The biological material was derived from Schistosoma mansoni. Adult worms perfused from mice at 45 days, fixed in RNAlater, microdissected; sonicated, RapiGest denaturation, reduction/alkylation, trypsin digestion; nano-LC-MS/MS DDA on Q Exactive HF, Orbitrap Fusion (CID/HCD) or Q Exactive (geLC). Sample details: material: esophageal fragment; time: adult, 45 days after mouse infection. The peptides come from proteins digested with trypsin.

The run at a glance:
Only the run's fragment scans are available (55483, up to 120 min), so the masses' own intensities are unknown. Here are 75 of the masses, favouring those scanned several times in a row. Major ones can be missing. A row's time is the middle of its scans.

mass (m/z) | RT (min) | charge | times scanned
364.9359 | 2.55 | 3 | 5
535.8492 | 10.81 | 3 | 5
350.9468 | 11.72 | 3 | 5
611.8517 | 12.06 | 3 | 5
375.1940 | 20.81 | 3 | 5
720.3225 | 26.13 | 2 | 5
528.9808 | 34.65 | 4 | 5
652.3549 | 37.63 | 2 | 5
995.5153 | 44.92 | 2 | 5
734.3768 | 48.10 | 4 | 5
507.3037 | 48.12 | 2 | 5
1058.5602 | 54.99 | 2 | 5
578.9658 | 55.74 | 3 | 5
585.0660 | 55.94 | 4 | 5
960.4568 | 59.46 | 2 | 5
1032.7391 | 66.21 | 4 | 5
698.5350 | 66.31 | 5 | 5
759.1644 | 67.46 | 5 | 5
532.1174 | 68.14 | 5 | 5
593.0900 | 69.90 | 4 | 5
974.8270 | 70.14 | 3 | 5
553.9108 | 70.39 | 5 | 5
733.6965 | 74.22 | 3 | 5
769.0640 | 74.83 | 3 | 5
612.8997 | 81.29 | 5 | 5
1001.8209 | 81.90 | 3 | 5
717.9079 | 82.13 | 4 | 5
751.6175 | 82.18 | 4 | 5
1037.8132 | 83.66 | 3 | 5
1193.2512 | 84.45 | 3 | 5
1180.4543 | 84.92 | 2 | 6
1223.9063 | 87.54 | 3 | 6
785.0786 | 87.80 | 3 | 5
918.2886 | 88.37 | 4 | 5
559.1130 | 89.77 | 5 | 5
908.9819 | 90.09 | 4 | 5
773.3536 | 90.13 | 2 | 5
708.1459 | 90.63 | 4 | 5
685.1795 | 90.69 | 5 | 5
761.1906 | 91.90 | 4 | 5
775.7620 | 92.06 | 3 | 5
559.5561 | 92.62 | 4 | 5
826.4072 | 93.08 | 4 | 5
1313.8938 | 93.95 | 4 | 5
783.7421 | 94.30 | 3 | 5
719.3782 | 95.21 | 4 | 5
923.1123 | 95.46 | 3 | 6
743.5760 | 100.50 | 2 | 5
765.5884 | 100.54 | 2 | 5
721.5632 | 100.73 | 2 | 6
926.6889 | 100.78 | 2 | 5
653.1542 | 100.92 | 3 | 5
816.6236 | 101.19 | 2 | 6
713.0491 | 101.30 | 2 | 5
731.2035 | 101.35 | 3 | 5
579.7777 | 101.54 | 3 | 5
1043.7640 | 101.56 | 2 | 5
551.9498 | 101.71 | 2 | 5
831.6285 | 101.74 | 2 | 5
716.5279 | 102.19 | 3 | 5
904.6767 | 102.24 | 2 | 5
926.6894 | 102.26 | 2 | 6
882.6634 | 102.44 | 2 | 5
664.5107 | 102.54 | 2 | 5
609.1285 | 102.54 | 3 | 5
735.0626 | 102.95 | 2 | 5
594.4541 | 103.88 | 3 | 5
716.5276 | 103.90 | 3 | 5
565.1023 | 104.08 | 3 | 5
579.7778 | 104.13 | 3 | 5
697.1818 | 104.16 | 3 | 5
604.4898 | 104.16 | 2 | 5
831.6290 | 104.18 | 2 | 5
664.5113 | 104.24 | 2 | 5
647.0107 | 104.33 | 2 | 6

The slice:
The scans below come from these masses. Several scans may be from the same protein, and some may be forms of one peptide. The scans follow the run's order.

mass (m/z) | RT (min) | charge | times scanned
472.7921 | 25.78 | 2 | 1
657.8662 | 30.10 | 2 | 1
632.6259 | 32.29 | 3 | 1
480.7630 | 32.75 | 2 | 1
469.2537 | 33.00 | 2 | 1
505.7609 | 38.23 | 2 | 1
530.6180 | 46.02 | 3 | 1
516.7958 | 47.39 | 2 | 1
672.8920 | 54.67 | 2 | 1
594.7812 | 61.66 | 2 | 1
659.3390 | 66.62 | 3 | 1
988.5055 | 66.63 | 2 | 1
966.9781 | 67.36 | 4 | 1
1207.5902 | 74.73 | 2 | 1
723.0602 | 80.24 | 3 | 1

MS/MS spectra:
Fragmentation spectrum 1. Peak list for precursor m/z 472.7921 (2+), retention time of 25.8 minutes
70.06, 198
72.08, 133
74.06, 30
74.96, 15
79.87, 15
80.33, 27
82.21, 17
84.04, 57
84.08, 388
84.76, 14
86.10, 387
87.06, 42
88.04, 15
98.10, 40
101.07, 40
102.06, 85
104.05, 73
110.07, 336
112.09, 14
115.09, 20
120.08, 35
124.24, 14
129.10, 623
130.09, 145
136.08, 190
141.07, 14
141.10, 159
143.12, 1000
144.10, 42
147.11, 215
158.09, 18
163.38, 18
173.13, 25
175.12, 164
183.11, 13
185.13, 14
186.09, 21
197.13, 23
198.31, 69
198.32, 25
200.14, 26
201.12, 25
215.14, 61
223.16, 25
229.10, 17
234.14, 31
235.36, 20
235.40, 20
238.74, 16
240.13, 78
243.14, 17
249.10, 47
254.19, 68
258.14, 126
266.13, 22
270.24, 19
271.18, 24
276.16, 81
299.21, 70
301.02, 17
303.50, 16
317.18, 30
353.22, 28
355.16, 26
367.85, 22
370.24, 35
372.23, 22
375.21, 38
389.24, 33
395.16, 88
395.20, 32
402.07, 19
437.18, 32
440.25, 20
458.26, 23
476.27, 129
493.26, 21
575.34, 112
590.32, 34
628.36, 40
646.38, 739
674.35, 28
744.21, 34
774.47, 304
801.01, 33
Suggested sequence: KAVEKELK - 0.70
From: PDZ domain-containing protein (A0A3Q0KNR9), if the peptide is right
Peaks accounted for:
| m/z | ion |
|---|---|
| 646.38 | y_5 |
| 129.10 | y_1-H2O |
| 84.08 | K-NH3 immonium |
| 86.10 | L/I immonium |
| 147.11 | y_1 |
| 130.09 | y_1-NH3 |
| 72.08 | V immonium |
| 102.06 | E immonium |
| 299.21 | b_3 |
| 84.04 | E-H2O immonium |
| 628.36 | y_5-H2O |
| 389.24 | y_3 |
| 200.14 | b_2 |
| 183.11 | b_2-NH3 |

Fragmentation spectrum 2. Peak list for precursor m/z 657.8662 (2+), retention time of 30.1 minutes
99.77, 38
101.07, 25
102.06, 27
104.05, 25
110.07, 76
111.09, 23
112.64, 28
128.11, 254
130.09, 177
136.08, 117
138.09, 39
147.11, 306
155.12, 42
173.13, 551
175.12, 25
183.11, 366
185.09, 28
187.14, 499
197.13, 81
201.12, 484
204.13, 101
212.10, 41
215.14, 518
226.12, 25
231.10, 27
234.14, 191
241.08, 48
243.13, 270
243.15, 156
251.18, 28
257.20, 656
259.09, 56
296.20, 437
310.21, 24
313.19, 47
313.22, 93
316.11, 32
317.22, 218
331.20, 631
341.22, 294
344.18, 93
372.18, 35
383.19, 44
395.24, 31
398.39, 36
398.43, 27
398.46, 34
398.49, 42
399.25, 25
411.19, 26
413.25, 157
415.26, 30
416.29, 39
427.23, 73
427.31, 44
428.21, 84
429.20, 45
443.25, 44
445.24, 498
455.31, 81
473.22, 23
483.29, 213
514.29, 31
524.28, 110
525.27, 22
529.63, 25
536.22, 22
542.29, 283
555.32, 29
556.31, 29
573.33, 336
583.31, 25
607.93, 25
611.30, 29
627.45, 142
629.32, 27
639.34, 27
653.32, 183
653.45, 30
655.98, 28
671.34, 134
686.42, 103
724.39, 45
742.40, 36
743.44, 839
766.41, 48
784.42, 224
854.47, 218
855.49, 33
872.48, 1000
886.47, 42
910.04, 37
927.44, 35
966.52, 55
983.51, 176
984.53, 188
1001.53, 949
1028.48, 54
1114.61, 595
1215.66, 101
Suggested sequence: none found

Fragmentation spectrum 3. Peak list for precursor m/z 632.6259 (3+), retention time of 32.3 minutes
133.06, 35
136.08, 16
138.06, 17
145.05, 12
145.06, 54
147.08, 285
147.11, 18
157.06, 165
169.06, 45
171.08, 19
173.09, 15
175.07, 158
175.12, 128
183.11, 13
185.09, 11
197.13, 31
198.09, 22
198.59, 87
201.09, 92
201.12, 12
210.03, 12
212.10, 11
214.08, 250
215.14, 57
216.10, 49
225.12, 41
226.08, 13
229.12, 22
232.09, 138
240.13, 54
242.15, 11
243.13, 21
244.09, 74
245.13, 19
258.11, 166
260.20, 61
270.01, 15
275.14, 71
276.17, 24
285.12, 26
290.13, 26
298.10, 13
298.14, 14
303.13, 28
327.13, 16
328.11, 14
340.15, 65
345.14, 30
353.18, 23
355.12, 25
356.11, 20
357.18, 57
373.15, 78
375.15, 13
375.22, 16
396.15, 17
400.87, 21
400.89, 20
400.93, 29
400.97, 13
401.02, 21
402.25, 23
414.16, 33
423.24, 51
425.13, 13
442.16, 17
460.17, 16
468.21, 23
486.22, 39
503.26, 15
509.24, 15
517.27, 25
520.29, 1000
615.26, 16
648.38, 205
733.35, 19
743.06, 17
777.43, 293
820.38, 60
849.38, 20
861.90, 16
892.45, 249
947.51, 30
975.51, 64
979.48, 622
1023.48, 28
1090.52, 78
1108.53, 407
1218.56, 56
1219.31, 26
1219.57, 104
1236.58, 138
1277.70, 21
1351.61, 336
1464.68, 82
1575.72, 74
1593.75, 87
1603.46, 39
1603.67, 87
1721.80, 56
Suggested sequence: SSGAELDQESDEKPFTR - 0.99
From: RNA helicase (A0A5K4FB34)
Peaks accounted for:
| m/z | ion |
|---|---|
| 520.29 | y_4 |
| 979.48 | y_8 |
| 1108.53 | y_9 |
| 1351.61 | y_11 |
| 777.43 | y_6 |
| 147.08 | a_2 |
| 214.08 | b_3-H2O |
| 892.45 | y_7 |
| 648.38 | y_5 |
| 258.11 | internal-QE |
| 157.06 | b_2-H2O |
| 175.07 | b_2 |
| 1236.58 | y_10 |
| 232.09 | b_3 |
| 175.12 | y_1 |
| 1219.57 | y_10-NH3 |
| 201.09 | internal-AE |
| 1593.75 | y_13 |
| 1603.67 | b_15-NH3 |
| 1464.68 | y_12 |
| 1090.52 | y_9-H2O |
| 1575.72 | y_13-H2O |
| 244.09 | internal-DQ |
| 275.14 | a_4 |
| 215.14 | internal-EL-CO |
| 357.18 | internal-LDQ |
| 1721.80 | y_15 |
| 145.06 | internal-SG |
| 423.24 | y_3 |
| 216.10 | internal-SGA |
| 225.12 | internal-EL-H2O |
| 486.22 | internal-ELDQ |
| 414.16 | b_5-H2O |
| 345.14 | internal-QES |
| 303.13 | b_4 |
| 285.12 | b_4-H2O |
| 276.17 | y_2 |
| 198.09 | internal-SGA-H2O |
| 229.12 | internal-LD |
| 243.13 | internal-EL |
| 245.13 | internal-PF |
| 327.13 | internal-QES-H2O |
| 460.17 | internal-DQES |
| 503.26 | y_4-NH3 |
| 173.09 | internal-AE-CO |
| 201.12 | internal-LD-CO |

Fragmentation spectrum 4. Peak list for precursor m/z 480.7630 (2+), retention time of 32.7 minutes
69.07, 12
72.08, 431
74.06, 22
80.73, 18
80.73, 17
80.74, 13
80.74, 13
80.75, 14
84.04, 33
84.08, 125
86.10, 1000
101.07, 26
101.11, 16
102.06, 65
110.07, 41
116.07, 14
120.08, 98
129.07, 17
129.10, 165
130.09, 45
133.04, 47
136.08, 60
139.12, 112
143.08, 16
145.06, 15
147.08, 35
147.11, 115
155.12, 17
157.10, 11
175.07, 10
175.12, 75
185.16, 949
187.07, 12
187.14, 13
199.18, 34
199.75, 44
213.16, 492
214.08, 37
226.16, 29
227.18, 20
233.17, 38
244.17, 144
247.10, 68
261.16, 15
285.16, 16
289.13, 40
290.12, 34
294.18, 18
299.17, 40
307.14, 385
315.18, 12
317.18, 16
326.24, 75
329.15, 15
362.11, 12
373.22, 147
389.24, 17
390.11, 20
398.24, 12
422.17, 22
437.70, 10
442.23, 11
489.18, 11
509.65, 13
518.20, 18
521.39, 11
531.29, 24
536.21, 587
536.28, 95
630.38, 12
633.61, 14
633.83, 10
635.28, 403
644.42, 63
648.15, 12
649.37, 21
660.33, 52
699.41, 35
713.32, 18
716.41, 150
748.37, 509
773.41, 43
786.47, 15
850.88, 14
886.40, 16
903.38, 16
Suggested sequence: VILVGGDC[+57.0215]K - 0.99
From: Venom protein (G4VTQ2)
Peaks accounted for:
| m/z | ion |
|---|---|
| 86.10 | L/I immonium |
| 185.16 | a_2 |
| 536.21 | y_5 |
| 748.37 | y_7 |
| 213.16 | b_2 |
| 72.08 | V immonium |
| 635.28 | y_6 |
| 307.14 | y_2 |
| 129.10 | y_1-H2O |
| 84.08 | K-NH3 immonium |
| 147.11 | y_1 |
| 326.24 | b_3 |
| 133.04 | C(cam) immonium |
| 130.09 | y_1-NH3 |
| 289.13 | y_2-H2O |
| 199.18 | internal-IL-CO |
| 290.12 | y_2-NH3 |
| 422.17 | y_3 |
| 390.11 | internal-GGDC[+57.0215] |
| 227.18 | internal-IL |
| 518.20 | y_5-H2O |
| 101.11 | K immonium |
| 329.15 | internal-VGGD |
| 157.10 | internal-VG |

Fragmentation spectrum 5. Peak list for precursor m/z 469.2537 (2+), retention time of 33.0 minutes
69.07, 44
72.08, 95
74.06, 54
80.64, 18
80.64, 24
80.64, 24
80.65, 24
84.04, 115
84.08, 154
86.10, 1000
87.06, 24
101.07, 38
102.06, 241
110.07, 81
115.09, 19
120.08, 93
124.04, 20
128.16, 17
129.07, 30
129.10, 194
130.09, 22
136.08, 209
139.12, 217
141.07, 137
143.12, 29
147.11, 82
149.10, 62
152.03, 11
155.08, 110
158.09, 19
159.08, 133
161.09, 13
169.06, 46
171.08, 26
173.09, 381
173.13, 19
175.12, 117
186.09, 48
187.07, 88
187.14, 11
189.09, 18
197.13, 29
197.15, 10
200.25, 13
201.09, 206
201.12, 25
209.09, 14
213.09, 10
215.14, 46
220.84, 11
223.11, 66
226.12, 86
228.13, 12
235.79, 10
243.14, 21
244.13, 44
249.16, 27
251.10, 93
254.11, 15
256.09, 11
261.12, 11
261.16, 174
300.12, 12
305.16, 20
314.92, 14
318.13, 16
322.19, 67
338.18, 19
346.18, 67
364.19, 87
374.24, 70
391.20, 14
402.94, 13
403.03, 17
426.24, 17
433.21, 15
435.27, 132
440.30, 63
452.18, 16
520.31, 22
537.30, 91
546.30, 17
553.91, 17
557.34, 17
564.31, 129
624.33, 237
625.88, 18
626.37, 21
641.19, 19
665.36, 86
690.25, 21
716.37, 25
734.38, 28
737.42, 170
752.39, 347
Suggested sequence: AEISYLNK - 0.99
From: RNA helicase (A0A5K4FB34)
Peaks accounted for:
| m/z | ion |
|---|---|
| 86.10 | L/I immonium |
| 173.09 | a_2 |
| 102.06 | E immonium |
| 624.33 | y_5 |
| 136.08 | Y immonium |
| 201.09 | b_2 |
| 129.10 | y_1-H2O |
| 261.16 | y_2 |
| 737.42 | y_6 |
| 84.08 | K-NH3 immonium |
| 84.04 | E-H2O immonium |
| 537.30 | y_4 |
| 364.19 | internal-ISY |
| 147.11 | y_1 |
| 374.24 | y_3 |
| 346.18 | internal-ISY-H2O |
| 244.13 | y_2-NH3 |
| 87.06 | N immonium |
| 130.09 | y_1-NH3 |
| 243.14 | y_2-H2O |
| 391.20 | internal-YLN |

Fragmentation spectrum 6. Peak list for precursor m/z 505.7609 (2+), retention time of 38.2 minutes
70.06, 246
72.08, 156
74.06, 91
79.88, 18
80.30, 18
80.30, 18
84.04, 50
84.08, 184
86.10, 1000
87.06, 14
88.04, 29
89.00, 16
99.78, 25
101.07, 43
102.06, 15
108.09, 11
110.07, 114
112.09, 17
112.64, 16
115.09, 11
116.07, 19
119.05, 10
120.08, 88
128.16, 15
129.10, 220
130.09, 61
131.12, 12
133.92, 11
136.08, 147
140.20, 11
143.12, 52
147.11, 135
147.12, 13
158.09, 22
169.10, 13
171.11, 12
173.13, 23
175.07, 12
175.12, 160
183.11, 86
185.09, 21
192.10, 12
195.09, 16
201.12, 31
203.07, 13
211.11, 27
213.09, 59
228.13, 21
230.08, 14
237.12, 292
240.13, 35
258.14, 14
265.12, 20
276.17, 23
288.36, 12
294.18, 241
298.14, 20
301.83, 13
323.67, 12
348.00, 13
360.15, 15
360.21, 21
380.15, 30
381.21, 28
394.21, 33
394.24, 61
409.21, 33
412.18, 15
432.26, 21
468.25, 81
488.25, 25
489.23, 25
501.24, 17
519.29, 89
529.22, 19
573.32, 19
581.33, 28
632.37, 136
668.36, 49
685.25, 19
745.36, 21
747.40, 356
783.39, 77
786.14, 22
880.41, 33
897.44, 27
Suggested sequence: LNDSLSSFK - 0.99
From: GRIP domain-containing protein (A0A3Q0KPN8)
Peaks accounted for:
| m/z | ion |
|---|---|
| 86.10 | L/I immonium |
| 294.18 | y_2 |
| 129.10 | y_1-H2O |
| 84.08 | K-NH3 immonium |
| 147.11 | y_1 |
| 120.08 | F immonium |
| 468.25 | y_4 |
| 783.39 | y_7 |
| 130.09 | y_1-NH3 |
| 668.36 | y_6 |
| 880.41 | y_8-NH3 |
| 88.04 | D immonium |
| 381.21 | y_3 |
| 581.33 | y_5 |
| 211.11 | b_2-NH3 |
| 897.44 | y_8 |
| 276.17 | y_2-H2O |
| 228.13 | b_2 |
| 412.18 | b_4-H2O |
| 87.06 | N immonium |

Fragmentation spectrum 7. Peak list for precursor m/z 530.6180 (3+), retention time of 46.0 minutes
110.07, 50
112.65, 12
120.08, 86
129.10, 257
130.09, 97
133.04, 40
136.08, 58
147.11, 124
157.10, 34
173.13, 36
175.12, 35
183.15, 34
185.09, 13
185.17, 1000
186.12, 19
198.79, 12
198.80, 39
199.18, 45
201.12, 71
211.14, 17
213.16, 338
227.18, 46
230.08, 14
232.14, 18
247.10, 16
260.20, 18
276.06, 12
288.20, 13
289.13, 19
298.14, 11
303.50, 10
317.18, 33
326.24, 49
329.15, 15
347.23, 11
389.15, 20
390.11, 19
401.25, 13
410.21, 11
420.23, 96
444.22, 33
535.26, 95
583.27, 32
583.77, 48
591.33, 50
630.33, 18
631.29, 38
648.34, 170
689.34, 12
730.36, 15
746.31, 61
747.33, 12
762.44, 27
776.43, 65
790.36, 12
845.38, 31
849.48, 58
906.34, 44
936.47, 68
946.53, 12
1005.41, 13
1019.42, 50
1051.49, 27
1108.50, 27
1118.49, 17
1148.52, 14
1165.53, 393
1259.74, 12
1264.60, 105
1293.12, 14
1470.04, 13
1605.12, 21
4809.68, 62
Compared with scan 4, this peptide measures about 629.32 Da heavier. Shared peaks include scan 4's b_2, b_3 and y_1. Shifted by that mass: scan 4's y_2 to 936.47 (y_7 here), y_3 to 1051.49 (y_8 here), y_5 to 1165.53 (y_10 here), y_6 to 1264.60 (y_11 here).
Suggested sequence: VILVGGDC[+57.0215]KLDC[+57.0215]LK - 0.99
From: Venom protein (G4VTQ2)
Peaks accounted for:
| m/z | ion |
|---|---|
| 185.17 | a_2 |
| 1165.53 | y_10 |
| 213.16 | b_2 |
| 129.10 | y_1-H2O |
| 648.34 | y_5 |
| 147.11 | y_1 |
| 1264.60 | y_11 |
| 130.09 | y_1-NH3 |
| 420.23 | y_3 |
| 535.26 | y_4 |
| 936.47 | y_7 |
| 776.43 | y_6 |
| 326.24 | b_3 |
| 227.18 | internal-IL |
| 199.18 | internal-IL-CO |
| 133.04 | C(cam) immonium |
| 157.10 | internal-VG |
| 583.27 | y_10 2+ |
| 1108.50 | y_9 |
| 1051.49 | y_8 |
| 389.15 | internal-LDC[+57.0215] |
| 289.13 | internal-C[+57.0215]K |
| 390.11 | internal-GGDC[+57.0215] |
| 260.20 | y_2 |
| 630.33 | y_5-H2O |
| 329.15 | internal-VGGD |
| 230.08 | internal-GGD |
| 1148.52 | y_10-NH3 |
| 276.06 | internal-DC[+57.0215] |
| 689.34 | y_12 2+ |

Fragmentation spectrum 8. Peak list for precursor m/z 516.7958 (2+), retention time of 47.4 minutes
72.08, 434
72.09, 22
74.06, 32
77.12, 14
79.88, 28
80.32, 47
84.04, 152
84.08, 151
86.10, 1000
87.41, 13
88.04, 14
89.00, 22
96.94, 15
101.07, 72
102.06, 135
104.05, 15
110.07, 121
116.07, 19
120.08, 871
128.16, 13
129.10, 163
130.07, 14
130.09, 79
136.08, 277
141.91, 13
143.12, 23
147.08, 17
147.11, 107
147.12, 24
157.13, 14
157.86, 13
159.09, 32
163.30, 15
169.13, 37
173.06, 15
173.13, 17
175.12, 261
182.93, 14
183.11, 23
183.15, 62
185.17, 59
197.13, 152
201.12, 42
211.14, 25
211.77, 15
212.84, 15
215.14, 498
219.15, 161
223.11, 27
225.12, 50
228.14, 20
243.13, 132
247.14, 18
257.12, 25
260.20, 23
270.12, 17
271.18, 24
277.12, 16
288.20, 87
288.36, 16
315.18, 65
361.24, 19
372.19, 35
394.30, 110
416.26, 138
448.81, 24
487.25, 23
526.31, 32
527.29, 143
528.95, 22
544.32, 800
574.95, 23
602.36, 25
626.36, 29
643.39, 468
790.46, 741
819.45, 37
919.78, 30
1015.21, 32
Suggested sequence: ELFVQQLR - 0.99
From: GRIP domain-containing protein (A0A3Q0KPN8)
Peaks accounted for:
| m/z | ion |
|---|---|
| 86.10 | L/I immonium |
| 120.08 | F immonium |
| 544.32 | y_4 |
| 790.46 | y_6 |
| 215.14 | a_2 |
| 643.39 | y_5 |
| 72.08 | V immonium |
| 175.12 | y_1 |
| 219.15 | internal-FV-CO |
| 84.04 | E-H2O immonium |
| 527.29 | y_4-NH3 |
| 416.26 | y_3 |
| 102.06 | a_1 |
| 243.13 | b_2 |
| 288.20 | y_2 |
| 101.07 | Q immonium |
| 225.12 | b_2-H2O |
| 372.19 | b_3-H2O |
| 526.31 | y_4-H2O |
| 626.36 | y_5-NH3 |
| 257.12 | internal-QQ |
| 271.18 | y_2-NH3 |
| 228.14 | internal-VQ |
| 247.14 | internal-FV |

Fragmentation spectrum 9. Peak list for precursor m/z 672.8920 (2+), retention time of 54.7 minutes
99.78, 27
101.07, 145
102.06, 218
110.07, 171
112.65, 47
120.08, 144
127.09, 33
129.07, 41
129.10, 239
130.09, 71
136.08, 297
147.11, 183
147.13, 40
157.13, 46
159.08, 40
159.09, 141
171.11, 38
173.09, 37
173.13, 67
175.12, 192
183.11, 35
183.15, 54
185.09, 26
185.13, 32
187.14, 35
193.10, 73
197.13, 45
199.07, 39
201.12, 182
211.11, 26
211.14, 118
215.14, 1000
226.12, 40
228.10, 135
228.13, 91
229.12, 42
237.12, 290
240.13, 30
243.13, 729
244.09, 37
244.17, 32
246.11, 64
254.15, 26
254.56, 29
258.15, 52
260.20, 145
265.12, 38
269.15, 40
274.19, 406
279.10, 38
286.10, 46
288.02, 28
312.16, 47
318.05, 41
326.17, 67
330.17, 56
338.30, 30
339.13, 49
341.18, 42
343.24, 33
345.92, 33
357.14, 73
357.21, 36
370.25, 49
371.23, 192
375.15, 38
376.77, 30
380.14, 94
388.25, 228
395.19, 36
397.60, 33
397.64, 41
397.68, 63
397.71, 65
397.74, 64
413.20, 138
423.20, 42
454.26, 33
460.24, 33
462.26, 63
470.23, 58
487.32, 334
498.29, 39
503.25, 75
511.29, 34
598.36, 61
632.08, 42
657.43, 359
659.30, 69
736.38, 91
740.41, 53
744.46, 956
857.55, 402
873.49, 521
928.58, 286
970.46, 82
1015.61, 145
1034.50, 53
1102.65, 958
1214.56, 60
Suggested sequence: IESSALSGIVQLK - 0.99
From: Charged multivesicular body protein 7 (A0A3Q0KED2)
Peaks accounted for:
| m/z | ion |
|---|---|
| 215.14 | a_2 |
| 1102.65 | y_11 |
| 744.46 | y_7 |
| 243.13 | b_2 |
| 857.55 | y_8 |
| 657.43 | y_6 |
| 487.32 | y_4 |
| 928.58 | y_9 |
| 129.10 | y_1-H2O |
| 388.25 | y_3 |
| 102.06 | E immonium |
| 371.23 | y_3-NH3 |
| 147.11 | y_1 |
| 201.12 | internal-LS |
| 260.20 | y_2 |
| 1015.61 | y_10 |
| 101.07 | Q immonium |
| 228.10 | internal-SSA-H2O |
| 228.13 | internal-VQ |
| 130.09 | y_1-NH3 |
| 173.13 | internal-LS-CO |
| 246.11 | internal-SSA |
| 470.23 | b_5-H2O |
| 330.17 | b_3 |
| 258.15 | internal-LSG |
| 370.25 | y_3-H2O |
| 312.16 | b_3-H2O |
| 157.13 | internal-AL-CO |
| 159.08 | internal-SA |
| 375.15 | internal-ESSA |
| 171.11 | internal-GI |
| 357.21 | internal-SGIV |
| 183.11 | internal-LS-H2O |
| 185.13 | internal-AL |
| 240.13 | internal-LSG-H2O |

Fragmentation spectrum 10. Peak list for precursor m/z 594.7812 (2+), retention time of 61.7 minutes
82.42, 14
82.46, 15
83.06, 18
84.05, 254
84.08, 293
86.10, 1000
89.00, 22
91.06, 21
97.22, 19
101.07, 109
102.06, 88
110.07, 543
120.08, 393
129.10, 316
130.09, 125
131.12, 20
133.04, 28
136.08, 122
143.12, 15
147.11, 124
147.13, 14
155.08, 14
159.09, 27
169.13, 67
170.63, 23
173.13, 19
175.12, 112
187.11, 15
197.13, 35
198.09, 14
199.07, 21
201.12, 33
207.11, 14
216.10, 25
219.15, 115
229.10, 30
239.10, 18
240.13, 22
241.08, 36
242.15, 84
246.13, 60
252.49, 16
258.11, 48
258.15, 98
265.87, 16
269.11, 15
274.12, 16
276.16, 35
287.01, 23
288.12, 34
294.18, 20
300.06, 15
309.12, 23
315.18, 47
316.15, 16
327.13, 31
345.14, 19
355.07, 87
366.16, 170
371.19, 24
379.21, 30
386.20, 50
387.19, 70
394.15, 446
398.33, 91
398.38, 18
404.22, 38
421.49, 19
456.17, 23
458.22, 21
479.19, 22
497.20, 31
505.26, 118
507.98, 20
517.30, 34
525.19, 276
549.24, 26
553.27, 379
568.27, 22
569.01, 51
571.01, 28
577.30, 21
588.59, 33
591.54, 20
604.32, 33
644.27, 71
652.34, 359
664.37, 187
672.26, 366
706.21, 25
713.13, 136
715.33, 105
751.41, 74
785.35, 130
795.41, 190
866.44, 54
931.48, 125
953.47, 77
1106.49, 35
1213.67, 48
Suggested sequence: C[+39.9949]LHMFLQEK - 0.70
From: Sorting nexin-3 (G4VLM8), if the peptide is right
Peaks accounted for:
| m/z | ion |
|---|---|
| 86.10 | L/I immonium |
| 110.07 | H immonium |
| 394.15 | b_3 |
| 120.08 | F immonium |
| 672.26 | b_5 |
| 129.10 | y_1-H2O |
| 84.08 | K-NH3 immonium |
| 525.19 | b_4 |
| 84.05 | E-H2O immonium |
| 795.41 | y_6 |
| 664.37 | y_5 |
| 366.16 | a_3 |
| 785.35 | b_6 |
| 130.09 | y_1-NH3 |
| 147.11 | y_1 |
| 101.07 | Q immonium |
| 258.15 | y_2-H2O |
| 102.06 | E immonium |
| 242.15 | internal-LQ |
| 644.27 | a_5 |
| 387.19 | y_3-NH3 |
| 386.20 | y_3-H2O |
| 258.11 | internal-QE |
| 404.22 | y_3 |
| 276.16 | y_2 |
| 517.30 | y_4 |
| 497.20 | a_4 |
| 229.10 | a_2 |
| 371.19 | internal-LQE |
| 458.22 | y_7-NH3 2+ |
| 269.11 | internal-HM |

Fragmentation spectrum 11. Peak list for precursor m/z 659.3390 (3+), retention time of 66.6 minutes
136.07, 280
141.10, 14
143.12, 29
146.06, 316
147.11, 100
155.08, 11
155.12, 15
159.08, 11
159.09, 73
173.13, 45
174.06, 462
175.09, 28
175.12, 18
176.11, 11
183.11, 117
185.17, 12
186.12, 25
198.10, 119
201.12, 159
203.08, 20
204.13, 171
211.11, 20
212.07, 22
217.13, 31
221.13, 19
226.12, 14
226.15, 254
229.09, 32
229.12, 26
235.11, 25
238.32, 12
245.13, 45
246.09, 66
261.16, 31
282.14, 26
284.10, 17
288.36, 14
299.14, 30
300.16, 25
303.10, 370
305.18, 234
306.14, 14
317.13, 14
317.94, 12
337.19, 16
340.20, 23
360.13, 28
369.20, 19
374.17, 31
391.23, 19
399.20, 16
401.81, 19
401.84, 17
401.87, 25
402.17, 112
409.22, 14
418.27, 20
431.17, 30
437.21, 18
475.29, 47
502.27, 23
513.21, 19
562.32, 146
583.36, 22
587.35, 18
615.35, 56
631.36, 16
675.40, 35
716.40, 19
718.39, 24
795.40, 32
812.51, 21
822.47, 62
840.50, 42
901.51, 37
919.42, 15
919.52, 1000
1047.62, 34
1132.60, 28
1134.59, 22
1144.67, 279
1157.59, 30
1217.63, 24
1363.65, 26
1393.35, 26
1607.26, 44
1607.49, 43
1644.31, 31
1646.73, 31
Suggested sequence: [+42.0106]-MEVAMNNPKPFLSGITGK - 0.99
From: Sm protein F (G4VBP6)
Peaks accounted for:
| m/z | ion |
|---|---|
| 919.52 | y_9 |
| 174.06 | b_1 |
| 303.10 | b_2 |
| 146.06 | a_1 |
| 1144.67 | y_11 |
| 226.15 | internal-PK |
| 305.18 | y_3 |
| 204.13 | y_2 |
| 201.12 | y_4-NH3 2+ |
| 562.32 | y_6 |
| 402.17 | b_3 |
| 147.11 | y_1 |
| 246.09 | internal-MN |
| 822.47 | y_8 |
| 615.35 | internal-PFLSGI |
| 475.29 | y_5 |
| 245.13 | internal-PF |
| 901.51 | y_9-H2O |
| 675.40 | y_7 |
| 1047.62 | y_10 |
| 229.09 | internal-NN |
| 217.13 | internal-PF-CO |
| 374.17 | a_3 |
| 431.17 | internal-AMNN |
| 175.09 | internal-AM-CO |
| 360.13 | internal-MNN |
| 282.14 | internal-EVA-H2O |
| 229.12 | internal-EV |
| 300.16 | internal-EVA |
| 186.12 | y_2-H2O |
| 340.20 | internal-NPK |
| 502.27 | internal-PFLSG |
| 583.36 | internal-PKPFL |
| 203.08 | internal-AM |
| 418.27 | y_4 |
| 211.11 | internal-EV-H2O |
| 317.13 | internal-AMN |
| 159.08 | internal-TG |

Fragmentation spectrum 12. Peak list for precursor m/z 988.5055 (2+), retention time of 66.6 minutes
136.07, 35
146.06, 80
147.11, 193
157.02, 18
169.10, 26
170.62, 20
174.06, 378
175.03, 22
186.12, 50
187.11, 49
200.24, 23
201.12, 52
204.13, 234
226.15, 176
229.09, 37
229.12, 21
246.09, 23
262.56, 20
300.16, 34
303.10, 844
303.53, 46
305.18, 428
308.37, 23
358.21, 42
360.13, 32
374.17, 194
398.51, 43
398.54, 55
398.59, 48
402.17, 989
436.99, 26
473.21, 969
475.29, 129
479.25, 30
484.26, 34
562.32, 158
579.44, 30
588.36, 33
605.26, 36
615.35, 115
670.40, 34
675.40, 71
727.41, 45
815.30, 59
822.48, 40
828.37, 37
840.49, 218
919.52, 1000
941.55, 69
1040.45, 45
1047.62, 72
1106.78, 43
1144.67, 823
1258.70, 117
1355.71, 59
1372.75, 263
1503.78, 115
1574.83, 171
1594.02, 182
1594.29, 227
The same neutral mass as scan 11, in a different charge state and at about the same time. The peaks in common include scan 11's y_3, y_5, y_6, y_7, y_8, y_9, y_10 and y_11.
Suggested sequence: [+42.0106]-MEVAMNNPKPFLSGITGK - 0.99
From: Sm protein F (G4VBP6)
Peaks accounted for:
| m/z | ion |
|---|---|
| 919.52 | y_9 |
| 402.17 | b_3 |
| 473.21 | b_4 |
| 303.10 | b_2 |
| 1144.67 | y_11 |
| 305.18 | y_3 |
| 174.06 | b_1 |
| 1372.75 | y_13 |
| 204.13 | y_2 |
| 374.17 | a_3 |
| 147.11 | y_1 |
| 226.15 | internal-PK |
| 1574.83 | y_15 |
| 562.32 | y_6 |
| 475.29 | y_5 |
| 1258.70 | y_12 |
| 615.35 | internal-PFLSGI |
| 1503.78 | y_14 |
| 146.06 | a_1 |
| 1047.62 | y_10 |
| 675.40 | y_7 |
| 815.30 | b_7-NH3 |
| 201.12 | internal-LS |
| 186.12 | y_2-H2O |
| 187.11 | y_2-NH3 |
| 1040.45 | b_9-NH3 |
| 358.21 | internal-PFL |
| 822.48 | y_8 |
| 229.09 | internal-NN |
| 300.16 | internal-EVA |
| 360.13 | internal-MNN |
| 246.09 | internal-MN |
| 229.12 | internal-EV |

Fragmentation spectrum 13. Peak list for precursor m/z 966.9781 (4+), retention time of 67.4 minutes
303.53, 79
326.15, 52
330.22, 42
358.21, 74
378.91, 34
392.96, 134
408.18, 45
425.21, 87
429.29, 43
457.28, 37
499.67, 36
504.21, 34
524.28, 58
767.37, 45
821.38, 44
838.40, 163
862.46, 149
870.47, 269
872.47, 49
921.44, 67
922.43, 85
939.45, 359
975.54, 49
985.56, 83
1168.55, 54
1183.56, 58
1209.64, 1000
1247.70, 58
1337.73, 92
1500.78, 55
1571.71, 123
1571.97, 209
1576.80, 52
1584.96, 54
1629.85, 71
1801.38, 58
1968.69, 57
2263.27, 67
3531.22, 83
Suggested sequence: unknown

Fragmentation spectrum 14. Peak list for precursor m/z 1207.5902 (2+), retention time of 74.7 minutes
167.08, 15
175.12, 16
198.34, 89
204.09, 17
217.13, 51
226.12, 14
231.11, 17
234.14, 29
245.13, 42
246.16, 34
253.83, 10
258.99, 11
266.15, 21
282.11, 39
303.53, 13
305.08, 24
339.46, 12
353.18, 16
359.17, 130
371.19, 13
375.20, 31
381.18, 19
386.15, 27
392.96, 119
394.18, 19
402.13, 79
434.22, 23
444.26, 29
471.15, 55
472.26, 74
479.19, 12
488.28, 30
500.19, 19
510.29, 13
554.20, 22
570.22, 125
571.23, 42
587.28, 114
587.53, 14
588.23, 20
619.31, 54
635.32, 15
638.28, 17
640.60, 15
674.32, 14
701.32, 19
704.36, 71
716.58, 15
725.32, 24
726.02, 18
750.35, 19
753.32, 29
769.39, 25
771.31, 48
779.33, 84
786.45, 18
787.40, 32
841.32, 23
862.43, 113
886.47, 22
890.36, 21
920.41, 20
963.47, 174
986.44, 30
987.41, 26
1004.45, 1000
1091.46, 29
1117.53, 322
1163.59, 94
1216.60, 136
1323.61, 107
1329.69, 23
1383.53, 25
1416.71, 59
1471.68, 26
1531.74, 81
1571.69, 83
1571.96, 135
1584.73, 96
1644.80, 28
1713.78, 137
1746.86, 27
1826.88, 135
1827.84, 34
Suggested sequence: FTYPFNIDSIVLPQC[+57.0215]NAAESK - 0.99
From: Putative synaptophysin/synaptoporin (G4VJM9)
Peaks accounted for:
| m/z | ion |
|---|---|
| 1004.45 | y_9 |
| 1117.53 | y_10 |
| 1216.60 | y_11 |
| 359.17 | internal-PFN |
| 587.28 | internal-PFNID |
| 779.33 | y_7 |
| 1531.74 | y_14 |
| 472.26 | internal-PFNI |
| 1416.71 | y_13 |
| 619.31 | y_6 |
| 571.23 | internal-PQC[+57.0215]NA |
| 986.44 | y_9-H2O |
| 234.14 | y_2 |
| 753.32 | b_6-NH3 |
| 386.15 | internal-PQC[+57.0215] |
| 987.41 | y_9-NH3 |
| 434.22 | y_4 |
| 1329.69 | y_12 |
| 890.36 | y_8-NH3 |
| 500.19 | internal-PQC[+57.0215]N |
| 394.18 | b_3-H2O |
| 231.11 | b_2-H2O |
| 674.32 | internal-PFNIDS |

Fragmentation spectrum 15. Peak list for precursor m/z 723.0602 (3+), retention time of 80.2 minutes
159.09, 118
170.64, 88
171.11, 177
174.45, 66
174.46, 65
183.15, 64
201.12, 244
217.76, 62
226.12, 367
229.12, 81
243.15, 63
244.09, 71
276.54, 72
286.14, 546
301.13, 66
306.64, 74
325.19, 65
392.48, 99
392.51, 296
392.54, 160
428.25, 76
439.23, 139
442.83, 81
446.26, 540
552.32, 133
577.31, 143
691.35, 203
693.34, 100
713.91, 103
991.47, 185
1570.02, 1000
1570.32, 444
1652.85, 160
Suggested sequence: GLDIPQVNLIINWNMPTTK - 0.90
From: RNA helicase (A0A5K4FB34)
Peaks accounted for:
| m/z | ion |
|---|---|
| 286.14 | b_3 |
| 446.26 | y_4 |
| 691.35 | y_6 |
| 991.47 | y_8 |
| 171.11 | b_2 |
| 577.31 | y_5 |
| 439.23 | internal-PQVN |
| 159.09 | W immonium |
| 428.25 | y_4-H2O |
| 325.19 | internal-PQV |

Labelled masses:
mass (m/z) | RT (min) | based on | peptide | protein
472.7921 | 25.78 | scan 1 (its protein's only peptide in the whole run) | KAVEKELK (uncertain) | PDZ domain-containing protein (A0A3Q0KNR9), if the peptide is right (rests on one peptide)
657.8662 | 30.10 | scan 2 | unknown | -
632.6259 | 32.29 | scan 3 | SSGAELDQESDEKPFTR | RNA helicase (A0A5K4FB34)
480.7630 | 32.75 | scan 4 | VILVGGDC[+57.0215]K | Venom protein (G4VTQ2)
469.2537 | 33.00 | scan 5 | AEISYLNK | RNA helicase (A0A5K4FB34)
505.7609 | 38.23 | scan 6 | LNDSLSSFK | GRIP domain-containing protein (A0A3Q0KPN8)
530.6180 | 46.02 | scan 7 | VILVGGDC[+57.0215]KLDC[+57.0215]LK | Venom protein (G4VTQ2)
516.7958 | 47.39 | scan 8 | ELFVQQLR | GRIP domain-containing protein (A0A3Q0KPN8)
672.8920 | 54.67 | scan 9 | IESSALSGIVQLK | Charged multivesicular body protein 7 (A0A3Q0KED2)
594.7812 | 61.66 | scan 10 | C[+39.9949]LHMFLQEK (uncertain) | Sorting nexin-3 (G4VLM8), if the peptide is right
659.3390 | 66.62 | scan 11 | [+42.0106]-MEVAMNNPKPFLSGITGK | Sm protein F (G4VBP6)
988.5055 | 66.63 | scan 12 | [+42.0106]-MEVAMNNPKPFLSGITGK | Sm protein F (G4VBP6)
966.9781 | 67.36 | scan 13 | unknown | -
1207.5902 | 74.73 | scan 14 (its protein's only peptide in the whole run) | FTYPFNIDSIVLPQC[+57.0215]NAAESK | Putative synaptophysin/synaptoporin (G4VJM9) (rests on one peptide)
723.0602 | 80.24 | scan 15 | GLDIPQVNLIINWNMPTTK | RNA helicase (A0A5K4FB34)

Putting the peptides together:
- Scans 3, 5 and 15: 3 peptides of RNA helicase (A0A5K4FB34). These scans cover residues 22-46 and 383-401 of its 460 residues.
- Scans 4 and 7: 2 peptides of Venom protein (G4VTQ2). These scans cover residues 22-35 of its 82 residues.
- Scans 6 and 8: 2 peptides of GRIP domain-containing protein (A0A3Q0KPN8). These scans cover residues 83-90 and 707-715 of its 1465 residues.